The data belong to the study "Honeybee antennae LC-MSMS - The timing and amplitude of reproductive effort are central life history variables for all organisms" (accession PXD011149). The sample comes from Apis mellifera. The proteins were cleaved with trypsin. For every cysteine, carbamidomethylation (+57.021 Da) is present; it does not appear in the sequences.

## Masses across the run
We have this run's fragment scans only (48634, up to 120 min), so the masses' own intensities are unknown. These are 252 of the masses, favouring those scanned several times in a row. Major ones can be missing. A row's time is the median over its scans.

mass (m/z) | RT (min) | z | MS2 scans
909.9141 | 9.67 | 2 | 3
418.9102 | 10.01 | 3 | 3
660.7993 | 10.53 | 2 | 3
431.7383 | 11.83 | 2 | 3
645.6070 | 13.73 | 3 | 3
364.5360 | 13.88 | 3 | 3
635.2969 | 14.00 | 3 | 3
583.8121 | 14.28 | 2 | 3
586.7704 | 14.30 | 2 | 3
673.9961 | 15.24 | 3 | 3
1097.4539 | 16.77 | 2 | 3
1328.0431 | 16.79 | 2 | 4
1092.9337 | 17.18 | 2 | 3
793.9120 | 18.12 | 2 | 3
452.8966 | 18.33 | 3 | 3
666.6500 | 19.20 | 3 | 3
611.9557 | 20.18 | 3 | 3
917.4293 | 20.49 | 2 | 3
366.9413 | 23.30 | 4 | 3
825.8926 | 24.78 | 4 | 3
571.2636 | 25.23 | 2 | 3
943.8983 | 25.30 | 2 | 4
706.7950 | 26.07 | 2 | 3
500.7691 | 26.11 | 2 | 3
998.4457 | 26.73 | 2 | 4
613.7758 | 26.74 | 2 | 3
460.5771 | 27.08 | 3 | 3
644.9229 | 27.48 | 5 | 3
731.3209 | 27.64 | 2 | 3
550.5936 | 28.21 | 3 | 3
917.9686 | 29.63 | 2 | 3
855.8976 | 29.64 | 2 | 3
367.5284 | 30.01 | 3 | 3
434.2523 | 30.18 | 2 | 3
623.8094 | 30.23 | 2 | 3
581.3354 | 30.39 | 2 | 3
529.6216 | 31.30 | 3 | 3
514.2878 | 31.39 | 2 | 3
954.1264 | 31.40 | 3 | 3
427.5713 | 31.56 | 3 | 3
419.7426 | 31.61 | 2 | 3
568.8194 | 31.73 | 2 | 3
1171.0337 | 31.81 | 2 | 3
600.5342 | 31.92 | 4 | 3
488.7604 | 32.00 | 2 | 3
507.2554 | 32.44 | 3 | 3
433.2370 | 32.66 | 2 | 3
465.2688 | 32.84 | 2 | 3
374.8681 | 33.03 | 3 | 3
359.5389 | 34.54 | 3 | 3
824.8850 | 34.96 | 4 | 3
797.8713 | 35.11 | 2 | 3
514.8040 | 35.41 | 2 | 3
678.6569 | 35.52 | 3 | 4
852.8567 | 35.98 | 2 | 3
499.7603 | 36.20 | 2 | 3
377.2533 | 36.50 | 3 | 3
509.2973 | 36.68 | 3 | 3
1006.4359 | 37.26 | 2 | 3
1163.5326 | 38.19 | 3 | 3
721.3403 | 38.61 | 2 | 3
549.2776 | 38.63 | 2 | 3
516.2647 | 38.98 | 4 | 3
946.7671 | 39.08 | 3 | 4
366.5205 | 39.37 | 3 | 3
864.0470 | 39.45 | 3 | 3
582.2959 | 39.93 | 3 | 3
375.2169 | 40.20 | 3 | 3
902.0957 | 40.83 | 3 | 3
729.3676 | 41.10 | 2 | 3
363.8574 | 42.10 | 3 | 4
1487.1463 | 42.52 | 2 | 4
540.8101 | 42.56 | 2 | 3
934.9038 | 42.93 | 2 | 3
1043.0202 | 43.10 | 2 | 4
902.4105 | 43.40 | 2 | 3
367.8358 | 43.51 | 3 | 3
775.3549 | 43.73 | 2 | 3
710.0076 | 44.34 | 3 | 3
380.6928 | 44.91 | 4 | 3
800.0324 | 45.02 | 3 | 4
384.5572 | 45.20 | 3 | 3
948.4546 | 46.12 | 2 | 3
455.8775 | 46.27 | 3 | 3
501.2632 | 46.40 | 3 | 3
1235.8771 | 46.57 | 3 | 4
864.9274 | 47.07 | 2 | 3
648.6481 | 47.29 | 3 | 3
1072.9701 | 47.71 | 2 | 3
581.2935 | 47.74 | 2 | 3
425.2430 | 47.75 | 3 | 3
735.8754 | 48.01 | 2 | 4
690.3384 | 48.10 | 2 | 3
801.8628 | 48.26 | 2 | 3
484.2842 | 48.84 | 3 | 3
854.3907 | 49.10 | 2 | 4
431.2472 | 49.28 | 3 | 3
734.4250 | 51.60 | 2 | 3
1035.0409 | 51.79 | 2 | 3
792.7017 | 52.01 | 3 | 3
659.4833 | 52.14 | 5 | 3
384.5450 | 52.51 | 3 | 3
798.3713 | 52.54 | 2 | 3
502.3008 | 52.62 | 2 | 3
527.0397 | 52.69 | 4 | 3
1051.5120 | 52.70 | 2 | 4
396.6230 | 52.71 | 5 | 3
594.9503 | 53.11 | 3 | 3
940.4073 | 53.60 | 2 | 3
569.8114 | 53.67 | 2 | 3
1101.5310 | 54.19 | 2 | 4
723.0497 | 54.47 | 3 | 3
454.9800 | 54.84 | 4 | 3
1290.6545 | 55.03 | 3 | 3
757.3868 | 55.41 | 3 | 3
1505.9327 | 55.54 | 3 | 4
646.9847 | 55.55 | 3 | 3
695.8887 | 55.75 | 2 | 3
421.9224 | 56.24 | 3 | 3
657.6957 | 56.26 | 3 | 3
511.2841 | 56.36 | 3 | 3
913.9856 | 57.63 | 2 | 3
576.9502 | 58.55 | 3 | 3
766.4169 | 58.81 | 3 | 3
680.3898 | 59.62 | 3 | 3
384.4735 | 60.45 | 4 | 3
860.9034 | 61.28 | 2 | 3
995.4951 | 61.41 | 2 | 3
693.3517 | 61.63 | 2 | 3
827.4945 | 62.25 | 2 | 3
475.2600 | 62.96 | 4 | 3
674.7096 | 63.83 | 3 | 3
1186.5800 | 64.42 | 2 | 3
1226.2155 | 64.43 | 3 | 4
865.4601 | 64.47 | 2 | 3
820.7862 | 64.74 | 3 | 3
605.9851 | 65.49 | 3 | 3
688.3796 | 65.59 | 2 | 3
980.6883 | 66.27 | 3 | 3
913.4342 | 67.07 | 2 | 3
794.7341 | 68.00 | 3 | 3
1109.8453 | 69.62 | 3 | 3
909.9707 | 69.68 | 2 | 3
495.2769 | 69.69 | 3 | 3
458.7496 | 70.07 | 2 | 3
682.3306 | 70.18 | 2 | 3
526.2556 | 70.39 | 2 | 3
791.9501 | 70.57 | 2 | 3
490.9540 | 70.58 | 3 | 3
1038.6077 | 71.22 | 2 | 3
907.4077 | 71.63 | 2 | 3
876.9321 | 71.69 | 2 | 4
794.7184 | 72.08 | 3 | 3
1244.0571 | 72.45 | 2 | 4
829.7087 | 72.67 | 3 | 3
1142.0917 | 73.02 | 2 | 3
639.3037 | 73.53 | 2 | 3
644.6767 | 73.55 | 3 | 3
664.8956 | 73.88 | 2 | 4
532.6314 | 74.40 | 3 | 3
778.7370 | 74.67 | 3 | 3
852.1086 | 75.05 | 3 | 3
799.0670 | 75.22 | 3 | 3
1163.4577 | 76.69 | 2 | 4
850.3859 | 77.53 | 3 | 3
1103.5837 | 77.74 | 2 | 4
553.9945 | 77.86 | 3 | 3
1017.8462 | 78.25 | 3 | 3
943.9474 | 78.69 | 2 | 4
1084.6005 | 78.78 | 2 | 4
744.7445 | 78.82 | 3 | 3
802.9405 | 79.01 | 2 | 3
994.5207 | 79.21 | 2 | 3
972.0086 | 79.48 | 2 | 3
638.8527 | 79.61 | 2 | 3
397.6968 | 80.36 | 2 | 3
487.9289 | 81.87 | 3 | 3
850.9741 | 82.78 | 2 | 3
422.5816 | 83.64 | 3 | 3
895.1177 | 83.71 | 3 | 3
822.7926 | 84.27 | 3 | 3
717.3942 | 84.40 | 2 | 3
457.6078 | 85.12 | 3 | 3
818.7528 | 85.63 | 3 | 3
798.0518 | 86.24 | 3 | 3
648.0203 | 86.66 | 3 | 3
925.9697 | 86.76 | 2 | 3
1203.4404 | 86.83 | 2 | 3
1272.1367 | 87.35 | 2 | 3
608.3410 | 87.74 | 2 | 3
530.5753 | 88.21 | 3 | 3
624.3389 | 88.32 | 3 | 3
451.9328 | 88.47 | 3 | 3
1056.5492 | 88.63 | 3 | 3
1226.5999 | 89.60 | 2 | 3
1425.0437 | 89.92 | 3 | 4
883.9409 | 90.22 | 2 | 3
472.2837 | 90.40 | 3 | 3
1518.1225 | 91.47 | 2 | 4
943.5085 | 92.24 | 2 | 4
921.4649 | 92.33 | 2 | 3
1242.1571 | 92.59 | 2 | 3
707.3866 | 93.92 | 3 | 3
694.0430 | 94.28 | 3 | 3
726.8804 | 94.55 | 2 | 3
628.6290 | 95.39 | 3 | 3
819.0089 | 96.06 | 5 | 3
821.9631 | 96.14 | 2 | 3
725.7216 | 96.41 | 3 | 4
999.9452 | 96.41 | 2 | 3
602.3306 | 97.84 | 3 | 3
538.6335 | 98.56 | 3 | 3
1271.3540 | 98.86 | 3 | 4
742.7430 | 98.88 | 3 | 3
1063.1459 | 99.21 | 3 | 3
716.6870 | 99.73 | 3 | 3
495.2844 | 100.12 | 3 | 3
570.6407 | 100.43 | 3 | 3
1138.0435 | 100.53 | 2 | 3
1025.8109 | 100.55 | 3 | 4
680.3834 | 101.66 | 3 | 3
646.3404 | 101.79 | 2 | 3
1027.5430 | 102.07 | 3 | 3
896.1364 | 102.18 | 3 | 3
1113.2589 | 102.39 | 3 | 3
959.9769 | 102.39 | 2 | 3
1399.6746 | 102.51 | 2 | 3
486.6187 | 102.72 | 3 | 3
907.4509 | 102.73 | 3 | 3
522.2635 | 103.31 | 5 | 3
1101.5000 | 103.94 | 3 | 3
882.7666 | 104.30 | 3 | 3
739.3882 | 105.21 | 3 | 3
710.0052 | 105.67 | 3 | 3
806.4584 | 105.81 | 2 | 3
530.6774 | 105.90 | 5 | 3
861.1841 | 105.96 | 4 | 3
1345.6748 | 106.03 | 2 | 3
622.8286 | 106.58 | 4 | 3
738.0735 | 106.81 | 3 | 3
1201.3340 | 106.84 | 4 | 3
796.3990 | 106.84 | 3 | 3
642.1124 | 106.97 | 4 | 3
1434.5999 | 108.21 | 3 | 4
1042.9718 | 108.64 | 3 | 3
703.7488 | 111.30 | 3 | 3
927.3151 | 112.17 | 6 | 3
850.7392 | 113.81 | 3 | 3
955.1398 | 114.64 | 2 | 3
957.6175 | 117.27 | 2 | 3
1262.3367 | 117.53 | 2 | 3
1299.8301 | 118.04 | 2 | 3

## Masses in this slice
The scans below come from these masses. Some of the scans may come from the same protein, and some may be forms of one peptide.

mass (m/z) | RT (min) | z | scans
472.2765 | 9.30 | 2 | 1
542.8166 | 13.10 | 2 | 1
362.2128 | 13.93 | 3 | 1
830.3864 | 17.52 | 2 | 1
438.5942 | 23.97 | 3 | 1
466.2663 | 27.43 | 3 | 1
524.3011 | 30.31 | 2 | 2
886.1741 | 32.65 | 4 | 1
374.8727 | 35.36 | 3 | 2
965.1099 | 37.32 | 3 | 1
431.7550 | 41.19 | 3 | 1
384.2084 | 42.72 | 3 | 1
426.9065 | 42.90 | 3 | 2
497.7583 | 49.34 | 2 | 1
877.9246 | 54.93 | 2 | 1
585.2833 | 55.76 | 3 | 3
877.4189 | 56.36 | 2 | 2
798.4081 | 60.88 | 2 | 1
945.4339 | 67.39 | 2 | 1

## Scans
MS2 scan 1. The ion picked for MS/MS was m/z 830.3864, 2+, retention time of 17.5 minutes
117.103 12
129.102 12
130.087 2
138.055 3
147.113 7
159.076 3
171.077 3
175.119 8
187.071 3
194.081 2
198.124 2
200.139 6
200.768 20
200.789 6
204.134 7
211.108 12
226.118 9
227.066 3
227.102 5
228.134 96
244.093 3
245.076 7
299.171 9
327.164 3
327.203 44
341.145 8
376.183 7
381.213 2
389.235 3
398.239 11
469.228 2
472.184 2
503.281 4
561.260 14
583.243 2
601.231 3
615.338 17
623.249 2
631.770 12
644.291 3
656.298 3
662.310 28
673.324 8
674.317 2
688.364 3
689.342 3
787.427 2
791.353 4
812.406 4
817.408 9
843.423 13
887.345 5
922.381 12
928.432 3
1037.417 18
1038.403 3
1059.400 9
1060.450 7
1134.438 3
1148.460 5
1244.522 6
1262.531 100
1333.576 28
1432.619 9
Fragment assignments:
- y_1-H2O, 129.102
- y_1-NH3, 130.087
- y_1, 147.113
- int(TG), 159.076
- int(PQ-CO), 198.124
- a_2, 200.139
- y_2, 204.134
- b_2-NH3, 211.108
- int(PQ), 226.118
- b_2, 228.134
- int(QD), 244.093
- int(QVA), 299.171
- b_3, 327.203
- int(PQD), 341.145
- y_4, 376.183
- b_4-NH3, 381.213
- b_4, 398.239
- int(PQDM), 472.184
- y_6, 561.260
- y_11²⁺, 583.243
- int(PQDME), 601.231
- y_12²⁺, 631.770
- y_7, 662.310
- y_8, 791.353
- y_10, 1037.417
- y_11-NH3, 1148.460
- y_12-H2O, 1244.522
- y_12, 1262.531
- y_13, 1333.576
Assignment: VQVAPQDMETGQGDGK
Probability correct: 99%
Protein: Proton-coupled amino acid transporter-like protein pathetic (413000, A0A7M7TFK1)

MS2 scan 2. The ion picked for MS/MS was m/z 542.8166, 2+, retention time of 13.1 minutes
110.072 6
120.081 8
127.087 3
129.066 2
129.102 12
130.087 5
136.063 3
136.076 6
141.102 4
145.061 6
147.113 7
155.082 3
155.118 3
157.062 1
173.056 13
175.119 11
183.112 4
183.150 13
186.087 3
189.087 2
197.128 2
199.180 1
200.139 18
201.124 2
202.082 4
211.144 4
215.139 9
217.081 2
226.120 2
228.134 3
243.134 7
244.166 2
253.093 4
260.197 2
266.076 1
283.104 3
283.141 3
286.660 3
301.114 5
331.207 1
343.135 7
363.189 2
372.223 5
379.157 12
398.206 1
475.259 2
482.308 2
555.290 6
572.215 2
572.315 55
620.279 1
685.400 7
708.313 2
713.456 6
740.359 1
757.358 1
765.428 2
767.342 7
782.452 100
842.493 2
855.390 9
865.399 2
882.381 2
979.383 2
Fragment assignments:
- y_1-H2O, 129.102
- y_1-NH3, 130.087
- y_1, 147.113
- a_2, 215.139
- b_2, 243.134
- y_2, 260.197
- y_6, 713.456
- y_7, 842.493
Assignment: IEEPVKEIK
Probability correct: 90%
Protein: Membrane-associated progesterone receptor component 1 (413164, A0A7M7R8M4)
Probably mixed in: DGQPLPSNVR/2 at m/z 541.78, with b_2 173.056, y_1 175.119, b_3 301.114, y_4 475.259, y_5 572.315, y_6 685.400, y_7 782.452

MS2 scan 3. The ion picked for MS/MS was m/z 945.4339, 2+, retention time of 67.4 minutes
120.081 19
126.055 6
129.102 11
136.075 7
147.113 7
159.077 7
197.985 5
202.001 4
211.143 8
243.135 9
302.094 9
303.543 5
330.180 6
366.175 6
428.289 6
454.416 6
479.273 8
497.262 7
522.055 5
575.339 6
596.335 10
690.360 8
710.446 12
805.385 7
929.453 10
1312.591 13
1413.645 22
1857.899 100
Fragment assignments:
- imm. F, 120.081
- y_1-H2O, 129.102
- imm. Y, 136.075
- y_1, 147.113
- b_3-H2O, 330.180
- y_5, 575.339
- y_6, 690.360
- y_7, 805.385
- y_11, 1312.591
- y_12, 1413.645
Assignment: FSLETSQEYDDLSDLK
Probability correct: 90%
Protein: Membrane-associated progesterone receptor component 1 (413164, A0A7M7R8M4)

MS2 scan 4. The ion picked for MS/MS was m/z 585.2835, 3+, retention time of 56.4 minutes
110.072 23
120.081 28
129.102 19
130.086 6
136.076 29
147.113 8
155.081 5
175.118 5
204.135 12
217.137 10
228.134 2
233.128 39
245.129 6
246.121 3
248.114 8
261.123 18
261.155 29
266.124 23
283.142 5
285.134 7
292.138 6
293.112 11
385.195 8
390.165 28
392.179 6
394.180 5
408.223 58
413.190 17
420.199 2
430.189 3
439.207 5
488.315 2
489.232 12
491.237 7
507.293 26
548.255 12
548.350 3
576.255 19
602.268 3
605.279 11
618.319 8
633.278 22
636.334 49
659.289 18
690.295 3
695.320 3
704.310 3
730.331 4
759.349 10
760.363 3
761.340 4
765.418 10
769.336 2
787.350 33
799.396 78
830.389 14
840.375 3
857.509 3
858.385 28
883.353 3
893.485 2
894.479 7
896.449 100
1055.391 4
Fragment assignments:
- imm. H, 110.072
- imm. F, 120.081
- y_1-H2O, 129.102
- y_1-NH3, 130.086
- imm. Y, 136.076
- y_1, 147.113
- int(GP), 155.081
- y_2, 204.135
- int(PY-CO), 233.128
- b_3-H2O, 248.114
- int(PY), 261.123
- y_3, 261.155
- b_3, 266.124
- int(GPGA), 283.142
- int(HF), 285.134
- int(YE), 293.112
- a_4, 385.195
- int(PYE), 390.165
- int(YEV), 392.179
- b_8²⁺, 394.180
- y_4, 408.223
- b_4, 413.190
- int(PYEV), 489.232
- y_5, 507.293
- b_5, 576.255
- a_6, 605.279
- y_6-H2O, 618.319
- b_6, 633.278
- y_6, 636.334
- b_7, 730.331
- b_8-H2O, 769.336
- b_8, 787.350
- y_7, 799.396
- a_9, 830.389
- b_9-H2O, 840.375
- b_9, 858.385
- y_8, 896.449
Assignment: GAHFYGPGAPYEVFGGK
Probability correct: 99%
Protein: Membrane-associated progesterone receptor component 1 (413164, A0A7M7R8M4)

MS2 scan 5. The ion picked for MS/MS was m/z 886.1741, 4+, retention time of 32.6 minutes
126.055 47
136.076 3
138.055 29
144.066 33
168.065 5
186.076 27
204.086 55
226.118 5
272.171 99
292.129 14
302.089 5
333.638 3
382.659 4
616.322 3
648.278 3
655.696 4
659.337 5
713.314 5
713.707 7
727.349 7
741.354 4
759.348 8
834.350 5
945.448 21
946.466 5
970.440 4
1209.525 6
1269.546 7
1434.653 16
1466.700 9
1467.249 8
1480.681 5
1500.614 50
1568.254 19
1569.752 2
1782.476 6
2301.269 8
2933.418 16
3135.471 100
Fragment assignments: no assignments
Assignment: no peptide assigned

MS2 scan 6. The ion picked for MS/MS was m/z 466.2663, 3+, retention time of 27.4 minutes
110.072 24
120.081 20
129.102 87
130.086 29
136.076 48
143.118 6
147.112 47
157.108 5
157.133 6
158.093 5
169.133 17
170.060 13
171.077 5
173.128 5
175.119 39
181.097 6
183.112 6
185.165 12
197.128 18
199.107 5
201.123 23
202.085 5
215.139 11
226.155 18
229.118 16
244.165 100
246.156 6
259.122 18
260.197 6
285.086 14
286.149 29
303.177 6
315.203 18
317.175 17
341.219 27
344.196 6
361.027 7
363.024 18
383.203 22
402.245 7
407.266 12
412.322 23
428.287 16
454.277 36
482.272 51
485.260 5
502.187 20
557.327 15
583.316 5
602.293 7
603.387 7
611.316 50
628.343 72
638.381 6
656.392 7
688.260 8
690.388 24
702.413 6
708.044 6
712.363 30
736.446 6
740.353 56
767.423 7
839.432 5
Fragment assignments:
- imm. F, 120.081
- y_1-H2O, 129.102
- y_1-NH3, 130.086
- y_1, 147.112
- y_2-H2O, 226.155
- y_2, 244.165
- y_3, 341.219
- y_6, 638.381
- b_8-NH3, 839.432
Assignment: KFTDVAPPVTPPK
Probability correct: 70%
Close rivals: none of these (prob. 30%)
Protein: Calcium-transporting ATPase (410371, A0A7M7IJ13), if the peptide is right
Probably mixed in: REPVEEVEIAPK/3 at m/z 465.92, with b_2 286.149, y_3 315.203, b_3 383.203, y_4 428.287, b_4 482.272, y_5 557.327, b_5 611.316, b_6 740.353

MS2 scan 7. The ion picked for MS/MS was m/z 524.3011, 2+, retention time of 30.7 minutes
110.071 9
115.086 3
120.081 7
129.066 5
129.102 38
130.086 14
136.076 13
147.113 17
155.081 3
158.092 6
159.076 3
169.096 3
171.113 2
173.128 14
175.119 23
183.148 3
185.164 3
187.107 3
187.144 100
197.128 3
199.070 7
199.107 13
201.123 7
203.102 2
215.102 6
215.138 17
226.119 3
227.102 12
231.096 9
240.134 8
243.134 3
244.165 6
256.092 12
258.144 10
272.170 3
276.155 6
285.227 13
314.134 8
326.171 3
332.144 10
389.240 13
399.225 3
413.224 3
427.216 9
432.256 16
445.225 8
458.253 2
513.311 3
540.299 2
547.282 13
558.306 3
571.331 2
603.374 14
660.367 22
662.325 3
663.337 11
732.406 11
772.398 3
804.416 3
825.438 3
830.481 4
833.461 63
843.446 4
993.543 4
Fragment assignments:
- y_1-H2O, 129.102
- y_1-NH3, 130.086
- y_1, 147.113
- a_2, 187.144
- b_2-H2O, 197.128
- int(TE-CO), 203.102
- b_2, 215.138
- int(TE), 231.096
- int(LE), 243.134
- y_2-H2O, 258.144
- y_2, 276.155
- int(TET-H2O), 314.134
- int(TET), 332.144
- y_3, 389.240
- b_4-H2O, 427.216
- b_4, 445.225
- y_5, 603.374
- y_6, 732.406
- y_7, 833.461
Assignment: TLTETLLEK
Probability correct: 99%
Protein: Endophilin-A (LOC408623, A0A7M7MS69)

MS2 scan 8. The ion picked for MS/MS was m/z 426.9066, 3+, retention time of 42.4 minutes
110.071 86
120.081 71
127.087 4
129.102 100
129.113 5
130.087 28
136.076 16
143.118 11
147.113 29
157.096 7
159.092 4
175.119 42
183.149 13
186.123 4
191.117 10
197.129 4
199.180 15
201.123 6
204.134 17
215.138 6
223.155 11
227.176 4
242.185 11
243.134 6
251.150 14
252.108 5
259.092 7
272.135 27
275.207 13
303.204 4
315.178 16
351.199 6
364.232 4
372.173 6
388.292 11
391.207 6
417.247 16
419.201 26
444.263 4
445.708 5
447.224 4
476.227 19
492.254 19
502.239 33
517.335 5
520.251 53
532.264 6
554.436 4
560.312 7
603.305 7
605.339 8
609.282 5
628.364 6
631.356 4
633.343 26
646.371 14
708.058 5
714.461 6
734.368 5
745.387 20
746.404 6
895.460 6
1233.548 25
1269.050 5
Fragment assignments:
- imm. F, 120.081
- y_1-H2O, 129.102
- a_1, 129.113
- y_1-NH3, 130.087
- y_1, 147.113
- b_2, 272.135
- y_2, 275.207
- y_5-NH3²⁺, 315.178
- int(LEE), 372.173
- y_3, 388.292
- a_3, 391.207
- b_3, 419.201
- a_4, 492.254
- b_4-H2O, 502.239
- y_4, 517.335
- b_4, 520.251
- a_5, 605.339
- y_5-H2O, 628.364
- b_5, 633.343
- y_5, 646.371
Assignment: RDFTLEELKK
Probability correct: 99%
Protein: Membrane-associated progesterone receptor component 1 (413164, A0A7M7R8M4)

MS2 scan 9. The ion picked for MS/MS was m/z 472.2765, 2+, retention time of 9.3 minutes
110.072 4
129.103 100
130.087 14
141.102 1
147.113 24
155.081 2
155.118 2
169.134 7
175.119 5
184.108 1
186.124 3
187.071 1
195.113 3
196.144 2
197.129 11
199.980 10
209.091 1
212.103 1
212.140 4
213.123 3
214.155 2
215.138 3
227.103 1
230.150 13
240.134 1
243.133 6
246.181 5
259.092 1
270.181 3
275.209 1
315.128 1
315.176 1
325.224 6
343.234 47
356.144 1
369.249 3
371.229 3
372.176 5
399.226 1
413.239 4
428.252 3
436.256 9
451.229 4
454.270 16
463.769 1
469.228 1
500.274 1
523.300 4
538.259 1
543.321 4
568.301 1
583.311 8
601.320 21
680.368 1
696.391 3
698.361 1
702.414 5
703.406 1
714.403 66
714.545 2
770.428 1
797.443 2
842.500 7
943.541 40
Fragment assignments:
- y_1-H2O, 129.103
- y_1-NH3, 130.087
- y_1, 147.113
- int(PV-CO), 169.134
- int(PV), 197.129
- int(EP-H2O), 209.091
- b_2-H2O, 212.140
- b_2-NH3, 213.123
- int(IE-CO), 215.138
- int(EP), 227.103
- b_2, 230.150
- int(IE), 243.133
- y_2, 246.181
- int(EE), 259.092
- b_3-H2O, 325.224
- b_3, 343.234
- int(EEP), 356.144
- int(KIE), 371.229
- int(IEE), 372.176
- b_7²⁺, 399.226
- y_7-NH3²⁺, 413.239
- b_4-H2O, 454.270
- int(IEEP), 469.228
- int(KIEE), 500.274
- b_5-H2O, 583.311
- b_5, 601.320
- b_6-H2O, 680.368
- y_6-H2O, 696.391
- y_6, 714.403
- b_7, 797.443
- y_7, 842.500
- parent, 943.541
Assignment: TKIEEPVK
Probability correct: 99%
Protein: Membrane-associated progesterone receptor component 1 (413164, A0A7M7R8M4)

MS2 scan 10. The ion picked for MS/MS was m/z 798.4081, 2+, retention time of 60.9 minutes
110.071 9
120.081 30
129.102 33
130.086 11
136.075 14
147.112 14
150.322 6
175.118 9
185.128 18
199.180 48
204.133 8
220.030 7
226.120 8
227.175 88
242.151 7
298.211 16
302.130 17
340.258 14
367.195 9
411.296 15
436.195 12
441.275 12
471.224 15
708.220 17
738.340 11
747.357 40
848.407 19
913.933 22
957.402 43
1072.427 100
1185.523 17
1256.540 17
Fragment assignments:
- imm. Y, 136.075
- y_1, 175.118
- int(IA), 185.128
- a_2, 199.180
- b_2, 227.175
- int(LIA), 298.211
- b_3, 340.258
- b_4, 411.296
- y_3, 436.195
- y_8, 957.402
- y_9, 1072.427
- y_10, 1185.523
- y_11, 1256.540
Assignment: ILIAIN[+0.9840]GSVYDCTR
Probability correct: 99%
Protein: Membrane-associated progesterone receptor component 1 (413164, A0A7M7R8M4)

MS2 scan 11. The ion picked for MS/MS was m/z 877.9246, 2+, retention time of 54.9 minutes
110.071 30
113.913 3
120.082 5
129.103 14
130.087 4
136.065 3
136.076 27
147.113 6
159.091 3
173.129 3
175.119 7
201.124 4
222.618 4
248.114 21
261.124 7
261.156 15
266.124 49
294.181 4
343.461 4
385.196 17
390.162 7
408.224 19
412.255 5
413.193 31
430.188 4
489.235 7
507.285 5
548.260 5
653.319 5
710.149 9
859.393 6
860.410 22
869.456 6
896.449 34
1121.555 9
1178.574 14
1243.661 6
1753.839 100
Fragment assignments:
- imm. H, 110.071
- imm. F, 120.082
- y_1-H2O, 129.103
- y_1-NH3, 130.087
- imm. Y, 136.076
- y_1, 147.113
- b_3-H2O, 248.114
- int(PY), 261.124
- y_3, 261.156
- b_3, 266.124
- a_4, 385.196
- int(PYE), 390.162
- y_4, 408.224
- b_4, 413.193
- int(PYEV), 489.235
- y_5, 507.285
- y_8, 896.449
- y_11, 1121.555
- y_12, 1178.574
- parent, 1753.839
Assignment: GAHFYGPGAPYEVFGGK isolated at M+1
Probability correct: 99%
Protein: Membrane-associated progesterone receptor component 1 (413164, A0A7M7R8M4)

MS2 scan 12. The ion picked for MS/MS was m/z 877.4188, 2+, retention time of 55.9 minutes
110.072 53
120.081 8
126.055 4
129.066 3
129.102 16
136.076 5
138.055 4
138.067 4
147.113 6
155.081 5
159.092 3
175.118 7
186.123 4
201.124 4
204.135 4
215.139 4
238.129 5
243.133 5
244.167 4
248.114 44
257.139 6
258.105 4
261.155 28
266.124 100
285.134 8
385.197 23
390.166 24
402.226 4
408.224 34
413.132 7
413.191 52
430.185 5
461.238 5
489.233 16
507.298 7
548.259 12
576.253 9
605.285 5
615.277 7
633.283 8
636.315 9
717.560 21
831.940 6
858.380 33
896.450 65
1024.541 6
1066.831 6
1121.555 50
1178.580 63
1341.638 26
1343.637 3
Same neutral mass as scan 4, in a different charge state. Shared peaks include scan 4's b_6, b_9, y_1, y_2, y_3, y_4, y_5 and y_8.
Fragment assignments:
- imm. H, 110.072
- imm. F, 120.081
- b_2, 129.066
- y_1-H2O, 129.102
- imm. Y, 136.076
- y_1, 147.113
- int(GP), 155.081
- y_2-H2O, 186.123
- y_2, 204.135
- a_3, 238.129
- b_3-H2O, 248.114
- int(HF-CO), 257.139
- y_3, 261.155
- b_3, 266.124
- int(HF), 285.134
- a_4, 385.197
- int(PYE), 390.166
- y_4, 408.224
- b_4, 413.191
- int(PYEV), 489.233
- y_5, 507.298
- a_5, 548.259
- b_5, 576.253
- a_6, 605.285
- b_6-H2O, 615.277
- b_6, 633.283
- b_9, 858.380
- y_8, 896.450
- y_11, 1121.555
- y_12, 1178.580
- y_13, 1341.638
Assignment: GAHFYGPGAPYEVFGGK
Probability correct: 99%
Protein: Membrane-associated progesterone receptor component 1 (413164, A0A7M7R8M4)

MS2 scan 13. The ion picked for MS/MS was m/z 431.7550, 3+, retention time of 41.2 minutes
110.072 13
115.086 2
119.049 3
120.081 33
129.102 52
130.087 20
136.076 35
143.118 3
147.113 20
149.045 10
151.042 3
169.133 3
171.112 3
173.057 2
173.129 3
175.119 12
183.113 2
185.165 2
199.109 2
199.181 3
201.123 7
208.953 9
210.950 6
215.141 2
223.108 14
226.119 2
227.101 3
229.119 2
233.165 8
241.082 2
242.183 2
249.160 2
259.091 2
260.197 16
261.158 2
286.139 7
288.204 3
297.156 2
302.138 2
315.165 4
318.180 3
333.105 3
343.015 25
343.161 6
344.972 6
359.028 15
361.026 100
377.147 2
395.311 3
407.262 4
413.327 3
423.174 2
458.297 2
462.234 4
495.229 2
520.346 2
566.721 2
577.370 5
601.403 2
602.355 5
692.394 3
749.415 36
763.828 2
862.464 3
Fragment assignments: no assignments
Assignment: unassigned

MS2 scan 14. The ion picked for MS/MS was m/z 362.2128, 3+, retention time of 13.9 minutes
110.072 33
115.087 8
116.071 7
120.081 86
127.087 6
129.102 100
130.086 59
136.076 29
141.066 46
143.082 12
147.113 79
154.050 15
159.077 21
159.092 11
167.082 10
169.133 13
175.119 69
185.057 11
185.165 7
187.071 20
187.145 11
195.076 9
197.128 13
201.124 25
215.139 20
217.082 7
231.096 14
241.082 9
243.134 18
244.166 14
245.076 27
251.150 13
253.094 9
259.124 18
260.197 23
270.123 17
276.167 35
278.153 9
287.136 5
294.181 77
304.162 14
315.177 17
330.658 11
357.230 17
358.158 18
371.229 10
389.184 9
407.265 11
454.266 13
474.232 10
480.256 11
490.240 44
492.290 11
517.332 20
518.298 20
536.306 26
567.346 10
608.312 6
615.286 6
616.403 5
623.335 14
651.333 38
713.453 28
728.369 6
The same neutral mass as scan 2, in a different charge state. The peaks in common include that scan's b_2, y_1, y_2 and y_6.
Fragment assignments:
- y_1-H2O, 129.102
- y_1-NH3, 130.086
- y_1, 147.113
- a_2, 215.139
- b_2, 243.134
- y_2, 260.197
- y_6²⁺, 357.230
- y_3-H2O, 371.229
- int(EPVK), 454.266
- y_4, 517.332
- int(PVKEI), 567.346
- y_5, 616.403
- y_6, 713.453
Assignment: IEEPVKEIK
Probability correct: 99%
Protein: Membrane-associated progesterone receptor component 1 (413164, A0A7M7R8M4)

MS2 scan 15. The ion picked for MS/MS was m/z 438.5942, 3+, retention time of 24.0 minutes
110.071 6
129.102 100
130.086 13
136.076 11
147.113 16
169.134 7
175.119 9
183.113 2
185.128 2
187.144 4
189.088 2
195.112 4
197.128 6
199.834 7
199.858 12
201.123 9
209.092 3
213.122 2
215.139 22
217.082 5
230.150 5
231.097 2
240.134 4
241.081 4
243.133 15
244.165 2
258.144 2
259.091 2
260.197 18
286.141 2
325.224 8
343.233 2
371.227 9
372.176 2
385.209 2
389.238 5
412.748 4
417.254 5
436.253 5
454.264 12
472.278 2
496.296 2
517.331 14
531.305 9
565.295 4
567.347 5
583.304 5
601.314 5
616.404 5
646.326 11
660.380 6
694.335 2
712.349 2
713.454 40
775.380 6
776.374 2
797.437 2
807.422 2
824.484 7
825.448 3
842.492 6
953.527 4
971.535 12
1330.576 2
Against scan 2, this peptide measures about 229.14 Da heavier. Recurring here: that scan's y_1, y_2, y_6 and y_7. Shifted by that mass: that scan's b_2 to 472.278 (b_4 here).
Fragment assignments:
- y_1-H2O, 129.102
- y_1-NH3, 130.086
- y_1, 147.113
- b_2-NH3, 213.122
- b_2, 230.150
- y_2, 260.197
- b_3-H2O, 325.224
- b_3, 343.233
- y_3-H2O, 371.227
- int(IEE), 372.176
- y_3, 389.238
- y_7-H2O²⁺, 412.748
- b_4-H2O, 454.264
- b_4, 472.278
- y_4, 517.331
- int(PVKEI), 567.347
- b_5-H2O, 583.304
- b_5, 601.314
- y_5, 616.404
- y_6, 713.454
- b_7, 797.437
- y_7-H2O, 824.484
- y_7, 842.492
- y_8-H2O, 953.527
- y_8, 971.535
Assignment: TKIEEPVKEIK
Probability correct: 99%
Protein: Membrane-associated progesterone receptor component 1 (413164, A0A7M7R8M4)

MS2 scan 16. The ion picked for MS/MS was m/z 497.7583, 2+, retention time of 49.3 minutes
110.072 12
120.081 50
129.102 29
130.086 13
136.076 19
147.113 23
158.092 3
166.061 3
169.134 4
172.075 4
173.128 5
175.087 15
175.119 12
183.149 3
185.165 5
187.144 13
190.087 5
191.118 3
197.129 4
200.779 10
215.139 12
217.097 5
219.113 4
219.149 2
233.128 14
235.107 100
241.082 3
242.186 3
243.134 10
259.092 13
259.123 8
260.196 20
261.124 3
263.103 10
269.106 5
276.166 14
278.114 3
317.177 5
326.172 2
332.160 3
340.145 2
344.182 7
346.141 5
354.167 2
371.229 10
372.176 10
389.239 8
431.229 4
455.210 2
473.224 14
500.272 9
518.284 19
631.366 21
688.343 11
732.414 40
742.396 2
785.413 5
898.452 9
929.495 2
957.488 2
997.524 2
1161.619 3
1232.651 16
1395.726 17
Fragment assignments:
- imm. F, 120.081
- y_1-H2O, 129.102
- y_1-NH3, 130.086
- y_1, 147.113
- int(TL-CO), 187.144
- int(TL-H2O), 197.129
- int(TL), 215.139
- a_2, 235.107
- int(EE-H2O), 241.082
- y_2-H2O, 242.186
- int(LE), 243.134
- int(EE), 259.092
- y_2, 260.196
- b_2, 263.103
- int(TLE-H2O), 326.172
- int(TLE), 344.182
- b_3-H2O, 346.141
- int(LEE-H2O), 354.167
- y_3-H2O, 371.229
- int(LEE), 372.176
- y_3, 389.239
- int(TLEE), 473.224
- y_4-H2O, 500.272
- y_4, 518.284
- y_5, 631.366
- y_6, 732.414
Assignment: DFTLEELK
Probability correct: 99%
Protein: Membrane-associated progesterone receptor component 1 (413164, A0A7M7R8M4)

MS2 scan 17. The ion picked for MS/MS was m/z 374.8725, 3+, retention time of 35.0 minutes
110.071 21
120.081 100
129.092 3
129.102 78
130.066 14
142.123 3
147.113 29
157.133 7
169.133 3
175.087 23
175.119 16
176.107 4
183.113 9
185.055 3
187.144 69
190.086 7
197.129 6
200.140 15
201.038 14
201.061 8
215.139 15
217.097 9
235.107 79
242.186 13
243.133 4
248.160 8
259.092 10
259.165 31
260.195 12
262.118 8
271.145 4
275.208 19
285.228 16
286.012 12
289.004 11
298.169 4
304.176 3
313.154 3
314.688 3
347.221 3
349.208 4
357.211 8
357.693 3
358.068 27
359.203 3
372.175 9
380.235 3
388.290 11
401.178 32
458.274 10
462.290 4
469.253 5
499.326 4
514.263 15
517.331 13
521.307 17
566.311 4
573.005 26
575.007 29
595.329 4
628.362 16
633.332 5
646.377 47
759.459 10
Against scan 16, the neutral mass is about 128.09 Da heavier. Recurring here: scan 16's y_1. Shifted by that mass: that scan's y_2 to 388.290 (y_3 here), y_3 to 517.331 (y_4 here), y_4 to 646.377 (y_5 here), y_5 to 759.459 (y_6 here).
Fragment assignments:
- imm. F, 120.081
- y_1-H2O, 129.102
- y_1, 147.113
- a_2, 235.107
- y_2, 275.208
- y_5-H2O²⁺, 314.688
- int(LEE), 372.175
- y_6²⁺, 380.235
- y_3, 388.290
- y_4-H2O, 499.326
- y_4, 517.331
- y_5-H2O, 628.362
- y_5, 646.377
- y_6, 759.459
Assignment: DFTLEELKK
Probability correct: 99%
Protein: Membrane-associated progesterone receptor component 1 (413164, A0A7M7R8M4)

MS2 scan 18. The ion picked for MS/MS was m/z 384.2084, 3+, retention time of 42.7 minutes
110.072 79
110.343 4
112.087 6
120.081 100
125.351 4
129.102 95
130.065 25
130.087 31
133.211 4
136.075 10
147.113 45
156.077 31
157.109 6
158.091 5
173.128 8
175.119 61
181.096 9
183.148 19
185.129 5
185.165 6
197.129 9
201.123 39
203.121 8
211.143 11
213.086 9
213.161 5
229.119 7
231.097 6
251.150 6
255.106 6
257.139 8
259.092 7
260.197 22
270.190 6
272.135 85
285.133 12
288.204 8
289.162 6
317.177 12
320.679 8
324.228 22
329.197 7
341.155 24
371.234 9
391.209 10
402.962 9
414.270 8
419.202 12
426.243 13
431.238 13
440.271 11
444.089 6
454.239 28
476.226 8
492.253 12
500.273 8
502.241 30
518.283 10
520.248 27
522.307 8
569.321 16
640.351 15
Compared with scan 8, the neutral mass is about 128.09 Da lighter. The peaks in common include scan 8's b_2, b_3, b_4 and y_1. Shifted by that mass: scan 8's y_3 to 260.197 (y_2 here), y_5 to 518.283 (y_4 here).
Fragment assignments:
- imm. R-NH3, 112.087
- imm. F, 120.081
- y_1-H2O, 129.102
- y_1-NH3, 130.087
- y_1, 147.113
- b_2-NH3, 255.106
- y_2, 260.197
- b_2, 272.135
- b_5²⁺, 317.177
- y_3-H2O, 371.234
- a_3, 391.209
- b_3, 419.202
- y_7-H2O²⁺, 431.238
- a_4, 492.253
- y_4-H2O, 500.273
- b_4-H2O, 502.241
- y_4, 518.283
- b_4, 520.248
Assignment: RDFTLEELK
Probability correct: 99%
Protein: Membrane-associated progesterone receptor component 1 (413164, A0A7M7R8M4)

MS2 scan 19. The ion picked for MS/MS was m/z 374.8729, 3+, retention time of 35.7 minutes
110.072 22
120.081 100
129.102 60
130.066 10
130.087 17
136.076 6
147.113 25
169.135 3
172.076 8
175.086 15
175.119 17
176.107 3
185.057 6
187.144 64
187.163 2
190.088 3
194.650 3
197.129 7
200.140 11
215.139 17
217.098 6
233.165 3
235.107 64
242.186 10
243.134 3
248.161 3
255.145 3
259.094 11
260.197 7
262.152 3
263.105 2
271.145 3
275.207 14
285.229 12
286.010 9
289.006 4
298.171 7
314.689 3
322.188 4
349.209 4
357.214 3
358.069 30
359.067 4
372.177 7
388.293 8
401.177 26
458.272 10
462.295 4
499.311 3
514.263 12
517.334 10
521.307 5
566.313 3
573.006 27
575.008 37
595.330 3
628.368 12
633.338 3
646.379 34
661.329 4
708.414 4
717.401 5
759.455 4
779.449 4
The same precursor as scan 17. The peaks in common include scan 17's y_1, y_2, y_3, y_4, y_5 and y_6.
Fragment assignments:
- imm. F, 120.081
- y_1-H2O, 129.102
- y_1-NH3, 130.087
- y_1, 147.113
- y_3²⁺, 194.650
- a_2, 235.107
- b_2, 263.105
- y_2, 275.207
- y_5-H2O²⁺, 314.689
- int(LEE), 372.177
- y_3, 388.293
- y_4, 517.334
- y_5-H2O, 628.368
- y_5, 646.379
- y_6, 759.455
Assignment: DFTLEELKK
Probability correct: 99%
Protein: Membrane-associated progesterone receptor component 1 (413164, A0A7M7R8M4)

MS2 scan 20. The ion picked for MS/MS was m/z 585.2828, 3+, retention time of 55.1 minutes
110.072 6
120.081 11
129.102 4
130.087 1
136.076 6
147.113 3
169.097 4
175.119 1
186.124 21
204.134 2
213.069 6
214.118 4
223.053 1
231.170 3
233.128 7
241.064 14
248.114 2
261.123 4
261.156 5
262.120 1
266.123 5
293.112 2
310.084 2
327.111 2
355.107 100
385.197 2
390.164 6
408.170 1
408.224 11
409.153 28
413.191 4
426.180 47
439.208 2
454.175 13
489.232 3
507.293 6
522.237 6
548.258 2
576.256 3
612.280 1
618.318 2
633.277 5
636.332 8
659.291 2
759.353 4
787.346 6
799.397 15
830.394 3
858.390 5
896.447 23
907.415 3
Same precursor as scan 4. Recurring here: that scan's y_1, y_2, y_3, y_4, y_5, y_6, y_7 and y_8.
Fragment assignments:
- imm. H, 110.072
- imm. F, 120.081
- y_1-H2O, 129.102
- y_1-NH3, 130.087
- imm. Y, 136.076
- y_1, 147.113
- y_2-H2O, 186.124
- y_2, 204.134
- b_3-H2O, 248.114
- y_3, 261.156
- int(FGG), 262.120
- b_3, 266.123
- a_4, 385.197
- int(PYE), 390.164
- y_4, 408.224
- b_4, 413.191
- int(PYEV), 489.232
- y_5, 507.293
- a_5, 548.258
- b_5, 576.256
- y_6-H2O, 618.318
- b_6, 633.277
- y_6, 636.332
- a_8, 759.353
- b_8, 787.346
- y_7, 799.397
- a_9, 830.394
- b_9, 858.390
- y_8, 896.447
Assignment: GAHFYGPGAPYEVFGGK
Probability correct: 99%
Protein: Membrane-associated progesterone receptor component 1 (413164, A0A7M7R8M4)

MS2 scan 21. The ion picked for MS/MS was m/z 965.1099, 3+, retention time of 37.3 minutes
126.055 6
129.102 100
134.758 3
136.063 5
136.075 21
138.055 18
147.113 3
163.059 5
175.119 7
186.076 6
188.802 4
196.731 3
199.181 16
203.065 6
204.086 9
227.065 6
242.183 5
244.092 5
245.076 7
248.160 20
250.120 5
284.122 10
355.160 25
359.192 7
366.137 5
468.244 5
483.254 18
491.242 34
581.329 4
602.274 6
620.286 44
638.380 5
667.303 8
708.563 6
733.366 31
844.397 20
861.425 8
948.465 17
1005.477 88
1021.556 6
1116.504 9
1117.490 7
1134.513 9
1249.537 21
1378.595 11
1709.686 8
Fragment assignments:
- y_1-H2O, 129.102
- imm. Y, 136.075
- y_1, 147.113
- a_2, 199.181
- int(SD), 203.065
- int(DE-H2O), 227.065
- int(LK), 242.183
- int(EN), 244.092
- int(DE), 245.076
- y_2, 248.160
- int(PGE), 284.122
- int(PGEA), 355.160
- y_3-H2O, 359.192
- y_4, 491.242
- y_5-H2O, 602.274
- y_5, 620.286
- b_6, 638.380
- y_6, 733.366
- y_7-NH3, 844.397
- y_7, 861.425
- y_8, 948.465
- y_9, 1005.477
- b_10, 1021.556
- y_10-H2O, 1116.504
- y_10-NH3, 1117.490
- y_10, 1134.513
- y_11, 1249.537
- y_12, 1378.595
- y_15, 1709.686
Assignment: LLKPGEAPTNYSDEEDEGSQLENETK
Probability correct: 99%
Protein: Membrane-associated progesterone receptor component 1 (413164, A0A7M7R8M4)

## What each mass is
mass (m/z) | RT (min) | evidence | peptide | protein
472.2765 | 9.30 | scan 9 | TKIEEPVK | Membrane-associated progesterone receptor component 1 (A0A7M7R8M4)
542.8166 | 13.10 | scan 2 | IEEPVKEIK | Membrane-associated progesterone receptor component 1 (A0A7M7R8M4)
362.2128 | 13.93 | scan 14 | IEEPVKEIK | Membrane-associated progesterone receptor component 1 (A0A7M7R8M4)
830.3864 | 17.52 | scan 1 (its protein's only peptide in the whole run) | VQVAPQDMETGQGDGK | Proton-coupled amino acid transporter-like protein pathetic (A0A7M7TFK1) (rests on one peptide)
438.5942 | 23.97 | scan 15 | TKIEEPVKEIK | Membrane-associated progesterone receptor component 1 (A0A7M7R8M4)
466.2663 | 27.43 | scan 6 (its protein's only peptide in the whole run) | KFTDVAPPVTPPK (uncertain) | Calcium-transporting ATPase (A0A7M7IJ13), if the peptide is right (rests on one peptide)
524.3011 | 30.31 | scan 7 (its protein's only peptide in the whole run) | TLTETLLEK | Endophilin-A (A0A7M7MS69) (rests on one peptide)
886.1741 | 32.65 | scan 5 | no label | -
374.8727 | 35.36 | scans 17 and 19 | DFTLEELKK | Membrane-associated progesterone receptor component 1 (A0A7M7R8M4)
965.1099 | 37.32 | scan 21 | LLKPGEAPTNYSDEEDEGSQLENETK | Membrane-associated progesterone receptor component 1 (A0A7M7R8M4)
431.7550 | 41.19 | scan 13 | no label | -
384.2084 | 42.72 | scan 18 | RDFTLEELK | Membrane-associated progesterone receptor component 1 (A0A7M7R8M4)
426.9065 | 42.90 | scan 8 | RDFTLEELKK | Membrane-associated progesterone receptor component 1 (A0A7M7R8M4)
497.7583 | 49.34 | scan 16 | DFTLEELK | Membrane-associated progesterone receptor component 1 (A0A7M7R8M4)
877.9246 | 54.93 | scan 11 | GAHFYGPGAPYEVFGGK isolated at M+1 | Membrane-associated progesterone receptor component 1 (A0A7M7R8M4)
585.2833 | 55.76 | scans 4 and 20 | GAHFYGPGAPYEVFGGK | Membrane-associated progesterone receptor component 1 (A0A7M7R8M4)
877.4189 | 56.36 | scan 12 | GAHFYGPGAPYEVFGGK | Membrane-associated progesterone receptor component 1 (A0A7M7R8M4)
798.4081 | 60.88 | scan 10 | ILIAIN[+0.9840]GSVYDCTR | Membrane-associated progesterone receptor component 1 (A0A7M7R8M4)
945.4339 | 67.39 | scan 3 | FSLETSQEYDDLSDLK | Membrane-associated progesterone receptor component 1 (A0A7M7R8M4)

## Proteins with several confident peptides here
- Scans 2, 3, 4, 8, 9, 10, 11, 12, 14, 15, 16, 17, 18, 19, 20 and 21: 11 peptides of Membrane-associated progesterone receptor component 1 (413164, A0A7M7R8M4). These scans cover residues 55-65, 72-81, 91-121, 130-145 and 169-194 of its 198 residues.